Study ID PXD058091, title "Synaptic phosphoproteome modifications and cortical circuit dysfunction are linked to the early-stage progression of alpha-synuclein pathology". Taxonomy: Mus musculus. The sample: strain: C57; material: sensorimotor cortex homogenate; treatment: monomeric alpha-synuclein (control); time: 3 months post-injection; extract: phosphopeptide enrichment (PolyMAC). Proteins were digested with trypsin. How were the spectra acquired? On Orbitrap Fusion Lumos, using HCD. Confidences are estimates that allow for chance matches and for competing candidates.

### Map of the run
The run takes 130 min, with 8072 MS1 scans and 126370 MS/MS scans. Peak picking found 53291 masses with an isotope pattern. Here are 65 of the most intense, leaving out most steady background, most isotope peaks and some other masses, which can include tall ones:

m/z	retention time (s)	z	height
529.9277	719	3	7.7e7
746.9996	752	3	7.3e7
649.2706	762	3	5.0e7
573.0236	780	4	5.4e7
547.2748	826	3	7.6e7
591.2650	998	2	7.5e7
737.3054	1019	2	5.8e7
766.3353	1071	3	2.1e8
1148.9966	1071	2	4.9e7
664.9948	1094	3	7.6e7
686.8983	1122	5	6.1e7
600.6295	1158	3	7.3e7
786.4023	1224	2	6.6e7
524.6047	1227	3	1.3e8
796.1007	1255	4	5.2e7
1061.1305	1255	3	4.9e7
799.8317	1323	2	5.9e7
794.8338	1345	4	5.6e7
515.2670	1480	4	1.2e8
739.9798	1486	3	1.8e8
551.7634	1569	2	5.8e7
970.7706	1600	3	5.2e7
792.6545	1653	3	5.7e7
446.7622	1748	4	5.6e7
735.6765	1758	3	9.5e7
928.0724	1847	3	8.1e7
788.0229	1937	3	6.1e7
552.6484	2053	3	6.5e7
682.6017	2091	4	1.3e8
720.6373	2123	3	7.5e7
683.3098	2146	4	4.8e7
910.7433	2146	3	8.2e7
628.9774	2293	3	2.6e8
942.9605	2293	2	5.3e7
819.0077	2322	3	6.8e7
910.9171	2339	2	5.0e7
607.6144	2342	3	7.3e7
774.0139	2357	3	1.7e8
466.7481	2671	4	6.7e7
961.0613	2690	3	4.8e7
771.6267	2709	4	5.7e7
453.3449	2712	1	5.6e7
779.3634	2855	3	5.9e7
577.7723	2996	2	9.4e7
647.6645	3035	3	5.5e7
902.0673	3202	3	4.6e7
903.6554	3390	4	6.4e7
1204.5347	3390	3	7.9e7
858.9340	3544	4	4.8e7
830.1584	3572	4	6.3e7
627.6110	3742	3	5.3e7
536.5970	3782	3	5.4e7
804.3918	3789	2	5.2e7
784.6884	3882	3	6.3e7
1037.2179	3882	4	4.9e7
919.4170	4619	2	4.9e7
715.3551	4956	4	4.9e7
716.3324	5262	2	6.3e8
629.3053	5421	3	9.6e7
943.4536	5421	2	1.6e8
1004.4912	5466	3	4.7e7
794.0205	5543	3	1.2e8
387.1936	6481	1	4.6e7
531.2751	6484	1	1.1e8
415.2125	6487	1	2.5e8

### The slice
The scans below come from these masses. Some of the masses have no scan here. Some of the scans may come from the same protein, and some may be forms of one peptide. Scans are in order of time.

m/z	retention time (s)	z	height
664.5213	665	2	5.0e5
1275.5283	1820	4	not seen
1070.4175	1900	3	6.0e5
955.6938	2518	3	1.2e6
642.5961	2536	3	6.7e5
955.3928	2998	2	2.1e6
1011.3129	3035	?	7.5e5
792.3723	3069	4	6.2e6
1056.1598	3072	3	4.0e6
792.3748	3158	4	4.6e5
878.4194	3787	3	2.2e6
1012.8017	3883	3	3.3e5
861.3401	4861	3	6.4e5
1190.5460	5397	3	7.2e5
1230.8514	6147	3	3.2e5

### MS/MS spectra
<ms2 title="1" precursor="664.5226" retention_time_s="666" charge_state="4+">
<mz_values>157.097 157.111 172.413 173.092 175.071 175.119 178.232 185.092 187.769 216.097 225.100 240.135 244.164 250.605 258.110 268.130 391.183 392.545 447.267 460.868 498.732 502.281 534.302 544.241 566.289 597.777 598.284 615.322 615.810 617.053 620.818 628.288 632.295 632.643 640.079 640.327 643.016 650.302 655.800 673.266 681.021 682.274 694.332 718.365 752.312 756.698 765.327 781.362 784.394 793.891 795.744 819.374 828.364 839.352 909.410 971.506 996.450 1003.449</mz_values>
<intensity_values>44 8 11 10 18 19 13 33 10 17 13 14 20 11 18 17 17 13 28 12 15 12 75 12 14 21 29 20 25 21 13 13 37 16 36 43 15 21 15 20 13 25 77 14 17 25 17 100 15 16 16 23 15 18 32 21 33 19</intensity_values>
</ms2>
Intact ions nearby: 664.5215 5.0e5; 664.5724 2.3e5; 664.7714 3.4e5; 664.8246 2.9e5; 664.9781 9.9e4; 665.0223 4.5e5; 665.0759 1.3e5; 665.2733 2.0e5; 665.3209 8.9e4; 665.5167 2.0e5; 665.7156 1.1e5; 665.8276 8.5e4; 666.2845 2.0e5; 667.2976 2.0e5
Sequence: SPTSDHVNGHC(+57.02)TS(+79.97)PTSQSC(+57.02)SSGKR at M+1, tentative; or SPT(+79.97)SDHVN(+0.98)GHC(+57.02)TSPTSQSC(+57.02)SSGKR, doubtful
Source protein: Syntaxin-binding protein 5-like (Stxbp5l, Q5DQR4), if the peptide is right
Ion assignments (first sequence):
mz,ion
175.12,y1
447.27,y4
534.30,y5
694.33,y6
781.36,y7
391.18,y7++
909.41,y8
996.45,y9
498.73,y9++
597.78,y11++
185.09,b2
632.30,y12-H3PO4++
268.13,b3-H2O
157.10,a2
175.07,int. SS
216.10,int. SQ
598.28,y11++ 13C

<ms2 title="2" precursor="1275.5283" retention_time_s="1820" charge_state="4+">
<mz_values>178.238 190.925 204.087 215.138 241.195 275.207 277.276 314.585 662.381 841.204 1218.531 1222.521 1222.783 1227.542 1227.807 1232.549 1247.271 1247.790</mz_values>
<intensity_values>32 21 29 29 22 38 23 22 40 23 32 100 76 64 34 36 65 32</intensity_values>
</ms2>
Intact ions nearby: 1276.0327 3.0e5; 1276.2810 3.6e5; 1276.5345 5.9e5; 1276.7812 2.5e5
Sequence: no confident match

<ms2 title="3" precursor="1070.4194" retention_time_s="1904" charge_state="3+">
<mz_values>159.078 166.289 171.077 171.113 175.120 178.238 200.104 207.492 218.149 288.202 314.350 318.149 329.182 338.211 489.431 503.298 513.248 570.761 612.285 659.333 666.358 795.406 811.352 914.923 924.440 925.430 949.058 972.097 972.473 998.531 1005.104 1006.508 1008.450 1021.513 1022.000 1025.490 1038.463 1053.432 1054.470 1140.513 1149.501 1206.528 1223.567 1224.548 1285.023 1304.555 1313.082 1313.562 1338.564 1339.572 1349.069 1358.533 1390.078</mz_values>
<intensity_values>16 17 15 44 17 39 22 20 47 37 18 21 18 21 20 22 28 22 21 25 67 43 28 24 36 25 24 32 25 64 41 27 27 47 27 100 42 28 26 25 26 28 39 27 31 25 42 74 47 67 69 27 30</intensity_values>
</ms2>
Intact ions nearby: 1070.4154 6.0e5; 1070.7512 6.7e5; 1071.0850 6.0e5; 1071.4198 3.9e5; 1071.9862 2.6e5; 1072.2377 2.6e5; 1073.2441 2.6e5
Sequence: GLM(+15.99)AGGRPEGQYS(+79.97)EDEDT(+79.97)DTEEYREAK, tentative; or GLM(+15.99)AGGRPEGQY(+79.97)SEDEDT(+79.97)DTEEYREAK, doubtful
Source protein: Chaperone Ric-8A (Ric8a, Q3TIR3)
Ion assignments (first sequence):
mz,ion
218.15,y2
503.30,y4
666.36,y5
795.41,y6
924.44,y7
1025.49,y8
513.25,y8++
1140.51,y9
570.76,y9++
171.11,b2
318.15,b3
659.33,b7
329.18,y3-H2O
1008.45,y8-NH3
1223.57,y10-H3PO4
612.29,y10-H3PO4++
1338.56,y11-H3PO4
925.43,b10-NH3
1006.51,b11-CH4SO
1339.57,y11-H3PO4 13C

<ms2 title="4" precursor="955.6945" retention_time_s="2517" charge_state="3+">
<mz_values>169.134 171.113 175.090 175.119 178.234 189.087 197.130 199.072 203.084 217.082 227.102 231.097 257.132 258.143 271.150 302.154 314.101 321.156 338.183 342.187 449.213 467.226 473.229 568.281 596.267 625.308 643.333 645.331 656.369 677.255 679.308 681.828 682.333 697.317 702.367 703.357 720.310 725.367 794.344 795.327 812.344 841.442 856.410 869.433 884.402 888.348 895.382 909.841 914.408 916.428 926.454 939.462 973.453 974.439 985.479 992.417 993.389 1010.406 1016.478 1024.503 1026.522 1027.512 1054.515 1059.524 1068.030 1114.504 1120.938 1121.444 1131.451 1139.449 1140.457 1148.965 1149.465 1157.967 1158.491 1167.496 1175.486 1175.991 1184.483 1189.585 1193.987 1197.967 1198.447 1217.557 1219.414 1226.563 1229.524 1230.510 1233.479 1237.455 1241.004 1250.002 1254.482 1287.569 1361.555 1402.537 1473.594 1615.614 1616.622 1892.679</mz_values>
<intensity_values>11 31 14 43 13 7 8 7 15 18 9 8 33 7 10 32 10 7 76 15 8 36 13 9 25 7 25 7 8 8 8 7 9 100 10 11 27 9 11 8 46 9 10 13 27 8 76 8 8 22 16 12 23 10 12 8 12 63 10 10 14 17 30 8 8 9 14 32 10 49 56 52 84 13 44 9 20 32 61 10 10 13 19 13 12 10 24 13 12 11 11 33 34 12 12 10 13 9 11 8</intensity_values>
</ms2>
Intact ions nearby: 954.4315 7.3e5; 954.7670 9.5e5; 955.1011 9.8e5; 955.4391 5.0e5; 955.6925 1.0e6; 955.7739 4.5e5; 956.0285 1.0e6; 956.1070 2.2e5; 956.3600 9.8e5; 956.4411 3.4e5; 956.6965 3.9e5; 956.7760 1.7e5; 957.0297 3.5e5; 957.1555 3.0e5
Sequence: GLMAGGRPEGQYS(+79.97)EDEDT(+79.97)DTEEYR, fairly confident; or GLMAGGRPEGQY(+79.97)SEDEDT(+79.97)DTEEYR, doubtful
Source protein: Chaperone Ric-8A (Ric8a, Q3TIR3)
Ion assignments (first sequence):
mz,ion
175.12,y1
338.18,y2
467.23,y3
596.27,y4
697.32,y5
812.34,y6
171.11,b2
302.15,b3
643.33,b7
869.43,b9
926.45,b10
1054.52,b11
321.16,y2-NH3
449.21,y3-H2O
679.31,y5-H2O
895.38,y7-H3PO4
1010.41,y8-H3PO4
1139.45,y9-H3PO4
1219.41,y9-H2O
1254.48,y10-H3PO4
1197.97,y20-H3PO4++
1233.48,y21-H3PO4++
841.44,a9
1026.52,a11
271.15,int. GGR
342.19,int. AGGR
1140.46,y9-H3PO4 13C

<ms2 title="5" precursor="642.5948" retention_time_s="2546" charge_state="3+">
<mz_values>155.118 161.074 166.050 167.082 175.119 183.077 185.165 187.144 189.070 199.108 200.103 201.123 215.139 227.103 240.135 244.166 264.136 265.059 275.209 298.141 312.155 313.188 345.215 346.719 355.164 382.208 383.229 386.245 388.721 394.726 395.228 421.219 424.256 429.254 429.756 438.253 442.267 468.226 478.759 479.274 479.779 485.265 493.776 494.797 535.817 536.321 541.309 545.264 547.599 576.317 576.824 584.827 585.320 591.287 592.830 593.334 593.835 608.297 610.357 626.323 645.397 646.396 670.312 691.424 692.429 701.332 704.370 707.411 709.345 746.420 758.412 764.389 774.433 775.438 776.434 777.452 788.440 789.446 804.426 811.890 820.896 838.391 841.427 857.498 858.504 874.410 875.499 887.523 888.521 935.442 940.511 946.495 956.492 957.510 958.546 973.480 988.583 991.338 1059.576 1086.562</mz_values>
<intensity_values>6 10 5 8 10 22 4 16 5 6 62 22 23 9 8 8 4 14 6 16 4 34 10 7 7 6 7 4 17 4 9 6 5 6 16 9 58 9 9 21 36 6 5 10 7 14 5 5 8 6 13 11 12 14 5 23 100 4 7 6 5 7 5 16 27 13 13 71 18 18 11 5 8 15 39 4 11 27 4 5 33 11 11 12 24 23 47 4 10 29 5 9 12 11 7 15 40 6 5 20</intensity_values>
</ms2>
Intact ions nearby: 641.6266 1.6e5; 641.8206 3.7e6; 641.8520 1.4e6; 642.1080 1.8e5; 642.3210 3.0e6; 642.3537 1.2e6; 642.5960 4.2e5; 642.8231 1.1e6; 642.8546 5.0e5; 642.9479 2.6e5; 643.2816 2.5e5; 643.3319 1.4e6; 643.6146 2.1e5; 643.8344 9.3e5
Sequence: GQRSM(+15.99)DGY(+79.97)PEQFC(+57.02)VR, fairly confident; or GQRS(+79.97)M(+15.99)DGYPEQFC(+57.02)VR, doubtful
Source protein: Leucine-rich repeat-containing protein 7 (Lrrc7, Q80TE7)
Ion assignments (first sequence):
mz,ion
175.12,y1
709.35,y5
838.39,y6
935.44,y7
468.23,y7++
991.34,b8

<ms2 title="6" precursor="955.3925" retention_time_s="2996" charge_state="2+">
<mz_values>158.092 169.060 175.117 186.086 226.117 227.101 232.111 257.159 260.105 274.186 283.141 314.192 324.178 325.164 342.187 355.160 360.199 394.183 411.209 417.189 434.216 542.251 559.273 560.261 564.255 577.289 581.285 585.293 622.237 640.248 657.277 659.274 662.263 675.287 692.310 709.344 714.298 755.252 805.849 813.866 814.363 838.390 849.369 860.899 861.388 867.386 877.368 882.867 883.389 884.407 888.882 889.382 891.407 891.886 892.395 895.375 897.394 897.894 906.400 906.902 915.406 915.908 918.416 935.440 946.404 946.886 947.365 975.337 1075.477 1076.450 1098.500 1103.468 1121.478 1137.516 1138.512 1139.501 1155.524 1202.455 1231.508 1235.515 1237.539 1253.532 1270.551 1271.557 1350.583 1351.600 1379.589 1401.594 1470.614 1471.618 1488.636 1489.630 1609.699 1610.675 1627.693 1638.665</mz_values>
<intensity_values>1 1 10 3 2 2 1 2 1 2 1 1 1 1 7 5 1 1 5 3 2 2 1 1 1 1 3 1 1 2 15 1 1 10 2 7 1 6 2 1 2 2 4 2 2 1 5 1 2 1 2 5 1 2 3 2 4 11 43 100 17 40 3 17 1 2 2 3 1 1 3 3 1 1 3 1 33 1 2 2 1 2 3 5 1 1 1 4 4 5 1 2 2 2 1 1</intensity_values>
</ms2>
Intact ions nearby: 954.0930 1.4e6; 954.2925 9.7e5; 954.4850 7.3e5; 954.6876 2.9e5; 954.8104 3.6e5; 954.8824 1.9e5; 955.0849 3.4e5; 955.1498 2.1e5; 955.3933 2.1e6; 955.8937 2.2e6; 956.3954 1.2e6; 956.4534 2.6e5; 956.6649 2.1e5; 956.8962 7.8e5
Relative to scan 5, the neutral mass is about 15.99 Da lighter. Shared peaks include that scan's y1, y5, y6 and y7. Moved by the same mass: scan 5's b8 to 975.34.
Sequence: GQRS(+79.97)MDGYPEQFC(+57.02)VR, confident
Source protein: Leucine-rich repeat-containing protein 7 (Lrrc7, Q80TE7)
Ion assignments:
mz,ion
175.12,y1
274.19,y2
434.22,y3
581.29,y4
709.34,y5
838.39,y6
935.44,y7
1098.50,y8
1155.52,y9
1270.55,y10
1401.59,y11
186.09,b2
342.19,b3
755.25,b6
975.34,b8
257.16,y2-NH3
417.19,y3-NH3
564.26,y4-NH3
692.31,y5-NH3
918.42,y7-NH3
1137.52,y9-H2O
1253.53,y10-NH3
1470.61,y12-H3PO4
813.87,y13-H3PO4++
169.06,b2-NH3
324.18,b3-H2O
325.16,b3-NH3
411.21,b4-H3PO4
542.25,b5-H3PO4
657.28,b6-H3PO4
714.30,b7-H3PO4
877.37,b8-H3PO4
1103.47,b10-H3PO4
1231.51,b11-H3PO4
158.09,a2
314.19,a3
906.40,prec-H3PO4++
227.10,int. PE
232.11,int. C(+57.02)V-CO
260.11,int. C(+57.02)V
355.16,int. PEQ
662.26,int. PEQFC(+57.02)
814.36,y13-H3PO4++ 13C
1271.56,y10 13C
1471.62,y12-H3PO4 13C

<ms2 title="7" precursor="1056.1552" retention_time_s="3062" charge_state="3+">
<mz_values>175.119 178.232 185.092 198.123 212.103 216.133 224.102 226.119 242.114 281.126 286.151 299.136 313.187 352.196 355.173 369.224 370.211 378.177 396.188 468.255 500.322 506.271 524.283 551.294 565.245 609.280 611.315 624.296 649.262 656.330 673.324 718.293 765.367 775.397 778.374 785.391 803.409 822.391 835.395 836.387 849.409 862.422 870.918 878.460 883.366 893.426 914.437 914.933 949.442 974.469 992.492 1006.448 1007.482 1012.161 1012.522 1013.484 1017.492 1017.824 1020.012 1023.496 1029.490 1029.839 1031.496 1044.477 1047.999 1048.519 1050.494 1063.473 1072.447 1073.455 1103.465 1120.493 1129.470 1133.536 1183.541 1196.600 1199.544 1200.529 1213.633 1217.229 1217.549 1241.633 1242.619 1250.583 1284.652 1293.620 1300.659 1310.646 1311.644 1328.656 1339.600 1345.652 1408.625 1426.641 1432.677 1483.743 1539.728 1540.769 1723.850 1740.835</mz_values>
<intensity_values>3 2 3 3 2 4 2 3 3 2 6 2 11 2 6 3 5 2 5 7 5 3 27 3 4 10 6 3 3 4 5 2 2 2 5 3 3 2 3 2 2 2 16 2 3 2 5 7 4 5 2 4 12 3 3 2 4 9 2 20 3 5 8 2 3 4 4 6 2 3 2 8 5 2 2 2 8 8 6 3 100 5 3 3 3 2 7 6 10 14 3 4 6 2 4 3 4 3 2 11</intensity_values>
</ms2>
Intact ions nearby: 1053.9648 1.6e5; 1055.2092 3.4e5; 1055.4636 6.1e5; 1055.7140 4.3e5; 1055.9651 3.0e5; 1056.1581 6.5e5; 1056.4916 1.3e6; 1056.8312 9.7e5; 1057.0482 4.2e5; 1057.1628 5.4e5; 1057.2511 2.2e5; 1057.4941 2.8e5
Sequence: RES(+79.97)LTSFGNGPLSPGGPSKPGGGGGGPGSSSTSR, fairly confident
Source protein: Inositol 1,4,5-trisphosphate-gated calcium channel ITPR1 (Itpr1, P11881)
Ion assignments:
mz,ion
175.12,y1
624.30,y6
778.37,y8
835.40,y9
949.44,y11
1006.45,y12
1063.47,y13
1120.49,y14
1217.55,y15
609.28,y15++
1345.65,y16
673.32,y16++
1432.68,y17
765.37,y18++
822.39,y20++
1740.84,y21
870.92,y21++
914.44,y22++
1048.00,y25++
1133.54,y27++
1250.58,y29++
286.15,b2
1072.45,b9
1129.47,b10
565.25,b10++
1339.60,b12
1426.64,b13
1103.47,y14-NH3
1199.54,y15-H2O
1200.53,y15-NH3
355.17,b3-H3PO4
468.26,b4-H3PO4
649.26,b5-H2O
656.33,b6-H3PO4
803.41,b7-H3PO4
883.37,b7-H2O
974.47,b9-H3PO4
1031.50,b10-H3PO4
1241.63,b12-H3PO4
1328.66,b13-H3PO4
1408.63,b13-H2O
1539.73,b16-H3PO4
1723.85,b18-H3PO4
862.42,b18-H3PO4++
1023.50,prec-H3PO4+++
1050.49,prec-NH3+++
185.09,int. SP
198.12,int. SK-H2O
212.10,int. PGG
216.13,int. SK
224.10,int. SPG-H2O
242.11,int. SPG
299.14,int. SPGG
313.19,int. PSK
370.21,int. GPSK
396.19,int. PGGPS
524.28,int. PGGPSK
914.93,y22++ 13C
1073.46,b9 13C

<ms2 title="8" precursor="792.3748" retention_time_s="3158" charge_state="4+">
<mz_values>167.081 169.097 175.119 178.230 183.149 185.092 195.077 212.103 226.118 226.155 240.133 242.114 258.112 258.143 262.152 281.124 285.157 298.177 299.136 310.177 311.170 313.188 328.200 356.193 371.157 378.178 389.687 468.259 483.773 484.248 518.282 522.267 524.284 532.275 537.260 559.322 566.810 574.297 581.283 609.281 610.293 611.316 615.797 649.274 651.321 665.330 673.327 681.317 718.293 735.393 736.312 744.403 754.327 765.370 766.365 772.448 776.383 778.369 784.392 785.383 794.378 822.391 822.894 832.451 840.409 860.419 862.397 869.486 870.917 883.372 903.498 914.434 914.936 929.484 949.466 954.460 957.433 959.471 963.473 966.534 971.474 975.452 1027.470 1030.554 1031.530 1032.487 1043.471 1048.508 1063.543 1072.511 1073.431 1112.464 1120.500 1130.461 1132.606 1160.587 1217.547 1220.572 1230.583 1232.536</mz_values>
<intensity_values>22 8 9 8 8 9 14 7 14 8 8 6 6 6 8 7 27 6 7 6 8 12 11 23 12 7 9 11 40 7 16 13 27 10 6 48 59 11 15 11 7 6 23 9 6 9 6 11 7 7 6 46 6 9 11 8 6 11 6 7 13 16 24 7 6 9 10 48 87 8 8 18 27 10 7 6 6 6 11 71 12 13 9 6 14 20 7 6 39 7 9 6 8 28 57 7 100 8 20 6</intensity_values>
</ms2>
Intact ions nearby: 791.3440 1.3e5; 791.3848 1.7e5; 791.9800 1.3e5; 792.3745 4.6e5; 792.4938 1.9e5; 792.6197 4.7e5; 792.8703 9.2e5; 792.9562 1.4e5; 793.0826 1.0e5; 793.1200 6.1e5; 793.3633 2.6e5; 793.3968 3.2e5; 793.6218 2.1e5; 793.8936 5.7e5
The same neutral mass as scan 7, at another charge, but 2 min later. The peaks in common include scan 7's y14, y15, y15++, y16++, y18++, y20++, y21++ and y22++.
Sequence: RES(+79.97)LTSFGNGPLSPGGPSKPGGGGGGPGSSSTSR, fairly confident
Source protein: Inositol 1,4,5-trisphosphate-gated calcium channel ITPR1 (Itpr1, P11881)
Ion assignments:
mz,ion
175.12,y1
262.15,y2
537.26,y5
681.32,y7
778.37,y8
389.69,y8++
1120.50,y14
1217.55,y15
609.28,y15++
673.33,y16++
765.37,y18++
822.39,y20++
870.92,y21++
914.43,y22++
975.45,b19++
862.40,y21-NH3++
468.26,b4-H3PO4
649.27,b5-H2O
285.16,b5-H3PO4++
736.31,b6-H2O
883.37,b7-H2O
860.42,b8-H3PO4
212.10,int. PGG
242.11,int. SPG
298.18,int. PLS
299.14,int. SPGG
313.19,int. PSK
524.28,int. PGGPSK
822.89,y20++ 13C
914.94,y22++ 13C

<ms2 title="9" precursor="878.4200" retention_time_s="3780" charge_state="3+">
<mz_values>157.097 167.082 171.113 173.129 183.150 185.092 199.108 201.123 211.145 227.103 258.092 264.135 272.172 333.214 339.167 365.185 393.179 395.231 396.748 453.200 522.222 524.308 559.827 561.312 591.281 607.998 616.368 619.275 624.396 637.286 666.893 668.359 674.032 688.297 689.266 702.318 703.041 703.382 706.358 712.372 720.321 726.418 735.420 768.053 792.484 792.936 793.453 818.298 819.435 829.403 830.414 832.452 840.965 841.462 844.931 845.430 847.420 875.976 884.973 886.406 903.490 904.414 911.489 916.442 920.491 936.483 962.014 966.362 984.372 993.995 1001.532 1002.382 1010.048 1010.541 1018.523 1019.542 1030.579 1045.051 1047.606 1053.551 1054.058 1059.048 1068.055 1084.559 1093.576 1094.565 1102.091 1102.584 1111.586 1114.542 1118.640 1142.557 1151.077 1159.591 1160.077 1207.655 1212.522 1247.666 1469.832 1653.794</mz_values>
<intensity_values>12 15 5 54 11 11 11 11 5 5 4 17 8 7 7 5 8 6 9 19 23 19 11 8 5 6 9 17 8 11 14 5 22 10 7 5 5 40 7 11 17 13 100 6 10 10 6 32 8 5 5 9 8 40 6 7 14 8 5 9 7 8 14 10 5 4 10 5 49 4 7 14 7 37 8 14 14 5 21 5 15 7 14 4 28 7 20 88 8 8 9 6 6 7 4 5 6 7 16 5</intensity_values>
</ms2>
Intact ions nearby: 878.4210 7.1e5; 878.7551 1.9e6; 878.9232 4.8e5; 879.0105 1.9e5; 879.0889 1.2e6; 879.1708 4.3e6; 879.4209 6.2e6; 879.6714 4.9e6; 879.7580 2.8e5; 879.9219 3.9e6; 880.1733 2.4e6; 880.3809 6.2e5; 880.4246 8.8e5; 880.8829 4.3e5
Sequence: SLSGSTNTVSS(+79.97)EGVTKDSIPC(+57.02)LSVK, tentative; or SLSGSTNTVS(+79.97)SEGVTKDSIPC(+57.02)LSVK, doubtful; or SLSGSTNTVSSEGVT(+79.97)KDSIPC(+57.02)LSVK, doubtful
Source protein: Syntaxin-binding protein 5-like (Stxbp5l, Q5DQR4)
Ion assignments (first sequence):
mz,ion
333.21,y3
703.38,y6
903.49,y8
1018.52,y9
1247.67,y11
201.12,b2
847.42,b9
844.93,y16-H3PO4++
829.40,b9-H2O
916.44,b10-H2O
173.13,a2
845.43,y16-H3PO4++ 13C

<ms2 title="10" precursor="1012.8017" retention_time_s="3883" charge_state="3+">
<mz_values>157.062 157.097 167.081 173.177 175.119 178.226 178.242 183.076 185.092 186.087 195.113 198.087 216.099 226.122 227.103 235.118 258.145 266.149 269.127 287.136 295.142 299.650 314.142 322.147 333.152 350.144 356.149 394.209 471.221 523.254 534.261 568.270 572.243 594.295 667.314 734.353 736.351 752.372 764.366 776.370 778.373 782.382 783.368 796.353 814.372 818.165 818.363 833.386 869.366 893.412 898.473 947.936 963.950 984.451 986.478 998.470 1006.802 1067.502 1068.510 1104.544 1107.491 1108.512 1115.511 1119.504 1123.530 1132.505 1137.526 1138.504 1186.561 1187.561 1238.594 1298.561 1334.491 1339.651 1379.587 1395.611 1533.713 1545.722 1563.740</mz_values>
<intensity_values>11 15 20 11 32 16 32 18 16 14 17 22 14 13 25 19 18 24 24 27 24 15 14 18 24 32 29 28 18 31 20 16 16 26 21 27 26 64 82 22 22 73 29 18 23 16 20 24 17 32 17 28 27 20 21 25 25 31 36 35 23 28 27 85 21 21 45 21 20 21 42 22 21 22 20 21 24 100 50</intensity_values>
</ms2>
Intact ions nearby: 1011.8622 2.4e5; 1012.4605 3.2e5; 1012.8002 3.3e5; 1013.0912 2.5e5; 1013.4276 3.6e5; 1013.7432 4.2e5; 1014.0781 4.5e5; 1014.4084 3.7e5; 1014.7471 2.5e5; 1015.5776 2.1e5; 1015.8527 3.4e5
Sequence: unidentified

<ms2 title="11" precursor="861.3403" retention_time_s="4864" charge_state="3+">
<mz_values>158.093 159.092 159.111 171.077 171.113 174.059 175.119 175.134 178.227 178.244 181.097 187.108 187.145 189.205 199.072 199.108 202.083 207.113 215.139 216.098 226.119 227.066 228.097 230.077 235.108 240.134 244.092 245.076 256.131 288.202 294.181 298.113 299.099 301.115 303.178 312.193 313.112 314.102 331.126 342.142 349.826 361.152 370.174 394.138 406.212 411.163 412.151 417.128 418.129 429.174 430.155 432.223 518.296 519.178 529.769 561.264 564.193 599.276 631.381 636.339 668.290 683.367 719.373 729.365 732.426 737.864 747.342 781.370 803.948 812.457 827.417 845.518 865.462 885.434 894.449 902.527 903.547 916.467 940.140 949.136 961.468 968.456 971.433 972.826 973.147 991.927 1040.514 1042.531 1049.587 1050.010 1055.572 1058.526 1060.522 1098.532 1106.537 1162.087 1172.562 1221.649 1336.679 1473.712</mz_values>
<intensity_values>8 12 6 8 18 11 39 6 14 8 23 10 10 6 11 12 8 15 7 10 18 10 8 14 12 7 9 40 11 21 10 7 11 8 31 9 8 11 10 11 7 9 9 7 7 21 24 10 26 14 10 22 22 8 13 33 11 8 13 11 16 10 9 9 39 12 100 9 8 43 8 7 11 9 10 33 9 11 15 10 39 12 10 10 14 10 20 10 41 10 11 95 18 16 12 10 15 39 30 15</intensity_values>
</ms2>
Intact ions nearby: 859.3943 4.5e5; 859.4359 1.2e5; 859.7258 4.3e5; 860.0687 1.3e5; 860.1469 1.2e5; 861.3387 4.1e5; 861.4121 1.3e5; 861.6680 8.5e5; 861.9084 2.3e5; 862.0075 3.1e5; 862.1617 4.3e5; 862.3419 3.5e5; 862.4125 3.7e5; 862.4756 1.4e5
Sequence: GDEDFQSDSDS(+79.97)FNPTLWEEQR, doubtful; or GDEDFQS(+79.97)DSDSFNPTLWEEQR, doubtful; or GDEDFQSDS(+79.97)DSFNPTLWEEQR, doubtful
Source protein: Leucine-rich repeat-containing protein 7 (Lrrc7, Q80TE7)
Ion assignments (first sequence):
mz,ion
175.12,y1
303.18,y2
432.22,y3
561.26,y4
747.34,y5
961.47,y7
1058.53,y8
529.77,y8++
1172.56,y9
417.13,b4
564.19,b5
158.09,y1-NH3
1040.51,y8-H2O
294.18,int. PTL-H2O
312.19,int. PTL
313.11,int. QSD-H2O
331.13,int. QSD
159.09,W immonium

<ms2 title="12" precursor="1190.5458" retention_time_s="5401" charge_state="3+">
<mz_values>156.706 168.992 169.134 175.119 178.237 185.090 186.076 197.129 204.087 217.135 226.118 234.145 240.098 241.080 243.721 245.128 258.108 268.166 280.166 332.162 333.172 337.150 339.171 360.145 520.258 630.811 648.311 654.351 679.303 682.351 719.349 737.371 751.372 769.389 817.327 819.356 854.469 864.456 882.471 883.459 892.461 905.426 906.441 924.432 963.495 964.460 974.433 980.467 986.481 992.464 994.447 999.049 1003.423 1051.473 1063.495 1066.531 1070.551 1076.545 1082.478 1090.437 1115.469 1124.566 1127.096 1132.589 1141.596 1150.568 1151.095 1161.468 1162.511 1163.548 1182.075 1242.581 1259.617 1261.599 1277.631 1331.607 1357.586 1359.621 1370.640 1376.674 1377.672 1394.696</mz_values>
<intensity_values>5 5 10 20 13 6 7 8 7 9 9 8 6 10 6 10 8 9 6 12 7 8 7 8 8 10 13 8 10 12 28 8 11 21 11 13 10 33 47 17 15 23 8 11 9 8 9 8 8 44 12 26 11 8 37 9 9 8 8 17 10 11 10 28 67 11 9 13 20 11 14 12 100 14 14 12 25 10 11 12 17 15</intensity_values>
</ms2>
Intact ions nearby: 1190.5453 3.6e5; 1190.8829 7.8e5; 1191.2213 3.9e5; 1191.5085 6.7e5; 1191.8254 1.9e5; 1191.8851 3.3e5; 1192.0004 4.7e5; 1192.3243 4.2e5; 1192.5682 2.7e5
Sequence: GSSLSIHSLPSGPSSPFSTEEQPVASWAQS(+79.97)FER, fairly confident
Source protein: Regulator of G-protein signaling 14 (Rgs14, P97492)
Ion assignments:
mz,ion
175.12,y1
226.12,y3++
817.33,y6
1003.42,y7
1090.44,y8
1161.47,y9
1357.59,y11
679.30,y11++
682.35,b7
769.39,b8
882.47,b9
1394.70,b15
520.26,y4-H3PO4
648.31,y5-H3PO4
719.35,y6-H3PO4
905.43,y7-H3PO4
992.46,y8-H3PO4
1063.50,y9-H3PO4
1259.62,y11-H3PO4
751.37,b8-H2O
864.46,b9-H2O
1376.67,b15-H2O
737.37,b16-H2O++
854.47,a9
169.13,int. PV-CO
197.13,int. PV
217.14,int. PF-CO
240.10,int. EQ-H2O
245.13,int. PF
258.11,int. EQ
268.17,int. PVA
332.16,int. SPF
1377.67,b15-H2O 13C

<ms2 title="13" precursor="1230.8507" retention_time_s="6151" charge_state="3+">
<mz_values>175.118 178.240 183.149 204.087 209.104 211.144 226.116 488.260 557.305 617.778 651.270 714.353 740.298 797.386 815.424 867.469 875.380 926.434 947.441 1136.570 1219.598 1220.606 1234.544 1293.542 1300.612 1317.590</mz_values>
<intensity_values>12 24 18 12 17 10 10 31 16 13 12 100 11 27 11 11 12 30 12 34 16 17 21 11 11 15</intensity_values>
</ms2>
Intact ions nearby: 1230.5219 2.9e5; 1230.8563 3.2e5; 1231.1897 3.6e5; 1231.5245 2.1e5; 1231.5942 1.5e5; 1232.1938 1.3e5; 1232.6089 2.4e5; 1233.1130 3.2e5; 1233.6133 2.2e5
Sequence: LTYSQEMC(+57.02)DNIQDMLGDLFT(+79.97)PIET(+79.97)PEAQNR at M+1, leaning; or LTYS(+79.97)QEMC(+57.02)DNIQDMLGDLFTPIET(+79.97)PEAQNR at M+1, doubtful; or LT(+79.97)YSQEMC(+57.02)DNIQDMLGDLFTPIET(+79.97)PEAQNR at M+1, doubtful
Source protein: Syntaxin-binding protein 5-like (Stxbp5l, Q5DQR4)
Ion assignments (first sequence):
mz,ion
175.12,y1
488.26,y4
714.35,y6
1234.54,y10
617.78,y10++
797.39,y7-H3PO4
926.43,y8-H3PO4
1136.57,y10-H3PO4
1317.59,y11-H3PO4
183.15,int. PI-CO
211.14,int. PI

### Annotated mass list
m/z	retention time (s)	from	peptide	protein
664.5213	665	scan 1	SPTSDHVNGHC(+57.02)TS(+79.97)PTSQSC(+57.02)SSGKR at M+1 (only a guess)	Stxbp5l, if the peptide is right
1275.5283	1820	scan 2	unlabelled	-
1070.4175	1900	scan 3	GLM(+15.99)AGGRPEGQYS(+79.97)EDEDT(+79.97)DTEEYREAK (site uncertain)	Ric8a
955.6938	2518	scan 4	GLMAGGRPEGQYS(+79.97)EDEDT(+79.97)DTEEYR (site uncertain)	Ric8a
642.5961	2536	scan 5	GQRSM(+15.99)DGY(+79.97)PEQFC(+57.02)VR (site uncertain)	Lrrc7
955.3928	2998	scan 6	GQRS(+79.97)MDGYPEQFC(+57.02)VR	Lrrc7
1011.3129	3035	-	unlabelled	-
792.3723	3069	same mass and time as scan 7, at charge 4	RES(+79.97)LTSFGNGPLSPGGPSKPGGGGGGPGSSSTSR	Itpr1
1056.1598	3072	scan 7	RES(+79.97)LTSFGNGPLSPGGPSKPGGGGGGPGSSSTSR	Itpr1
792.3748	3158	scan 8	RES(+79.97)LTSFGNGPLSPGGPSKPGGGGGGPGSSSTSR	Itpr1
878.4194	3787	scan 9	SLSGSTNTVSS(+79.97)EGVTKDSIPC(+57.02)LSVK (site uncertain)	Stxbp5l
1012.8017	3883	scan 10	unlabelled	-
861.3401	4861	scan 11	GDEDFQSDSDS(+79.97)FNPTLWEEQR (site uncertain)	Lrrc7
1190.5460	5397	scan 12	GSSLSIHSLPSGPSSPFSTEEQPVASWAQS(+79.97)FER	Rgs14
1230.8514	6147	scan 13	LTYSQEMC(+57.02)DNIQDMLGDLFT(+79.97)PIET(+79.97)PEAQNR at M+1 (site uncertain)	Stxbp5l

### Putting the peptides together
- Scans 3 and 4: 2 peptides of Chaperone Ric-8A (Ric8a, Q3TIR3). These scans cover residues 423-449 of its 530 residues.
- Scans 5, 6 and 11: 2 peptides of Leucine-rich repeat-containing protein 7 (Lrrc7, Q80TE7). These scans cover residues 433-453 and 1389-1403 of its 1490 residues.
- Scans 9 and 13: 2 peptides of Syntaxin-binding protein 5-like (Stxbp5l, Q5DQR4). These scans cover residues 588-612 and 1050-1079 of its 1185 residues. Scan 1 may belong here too.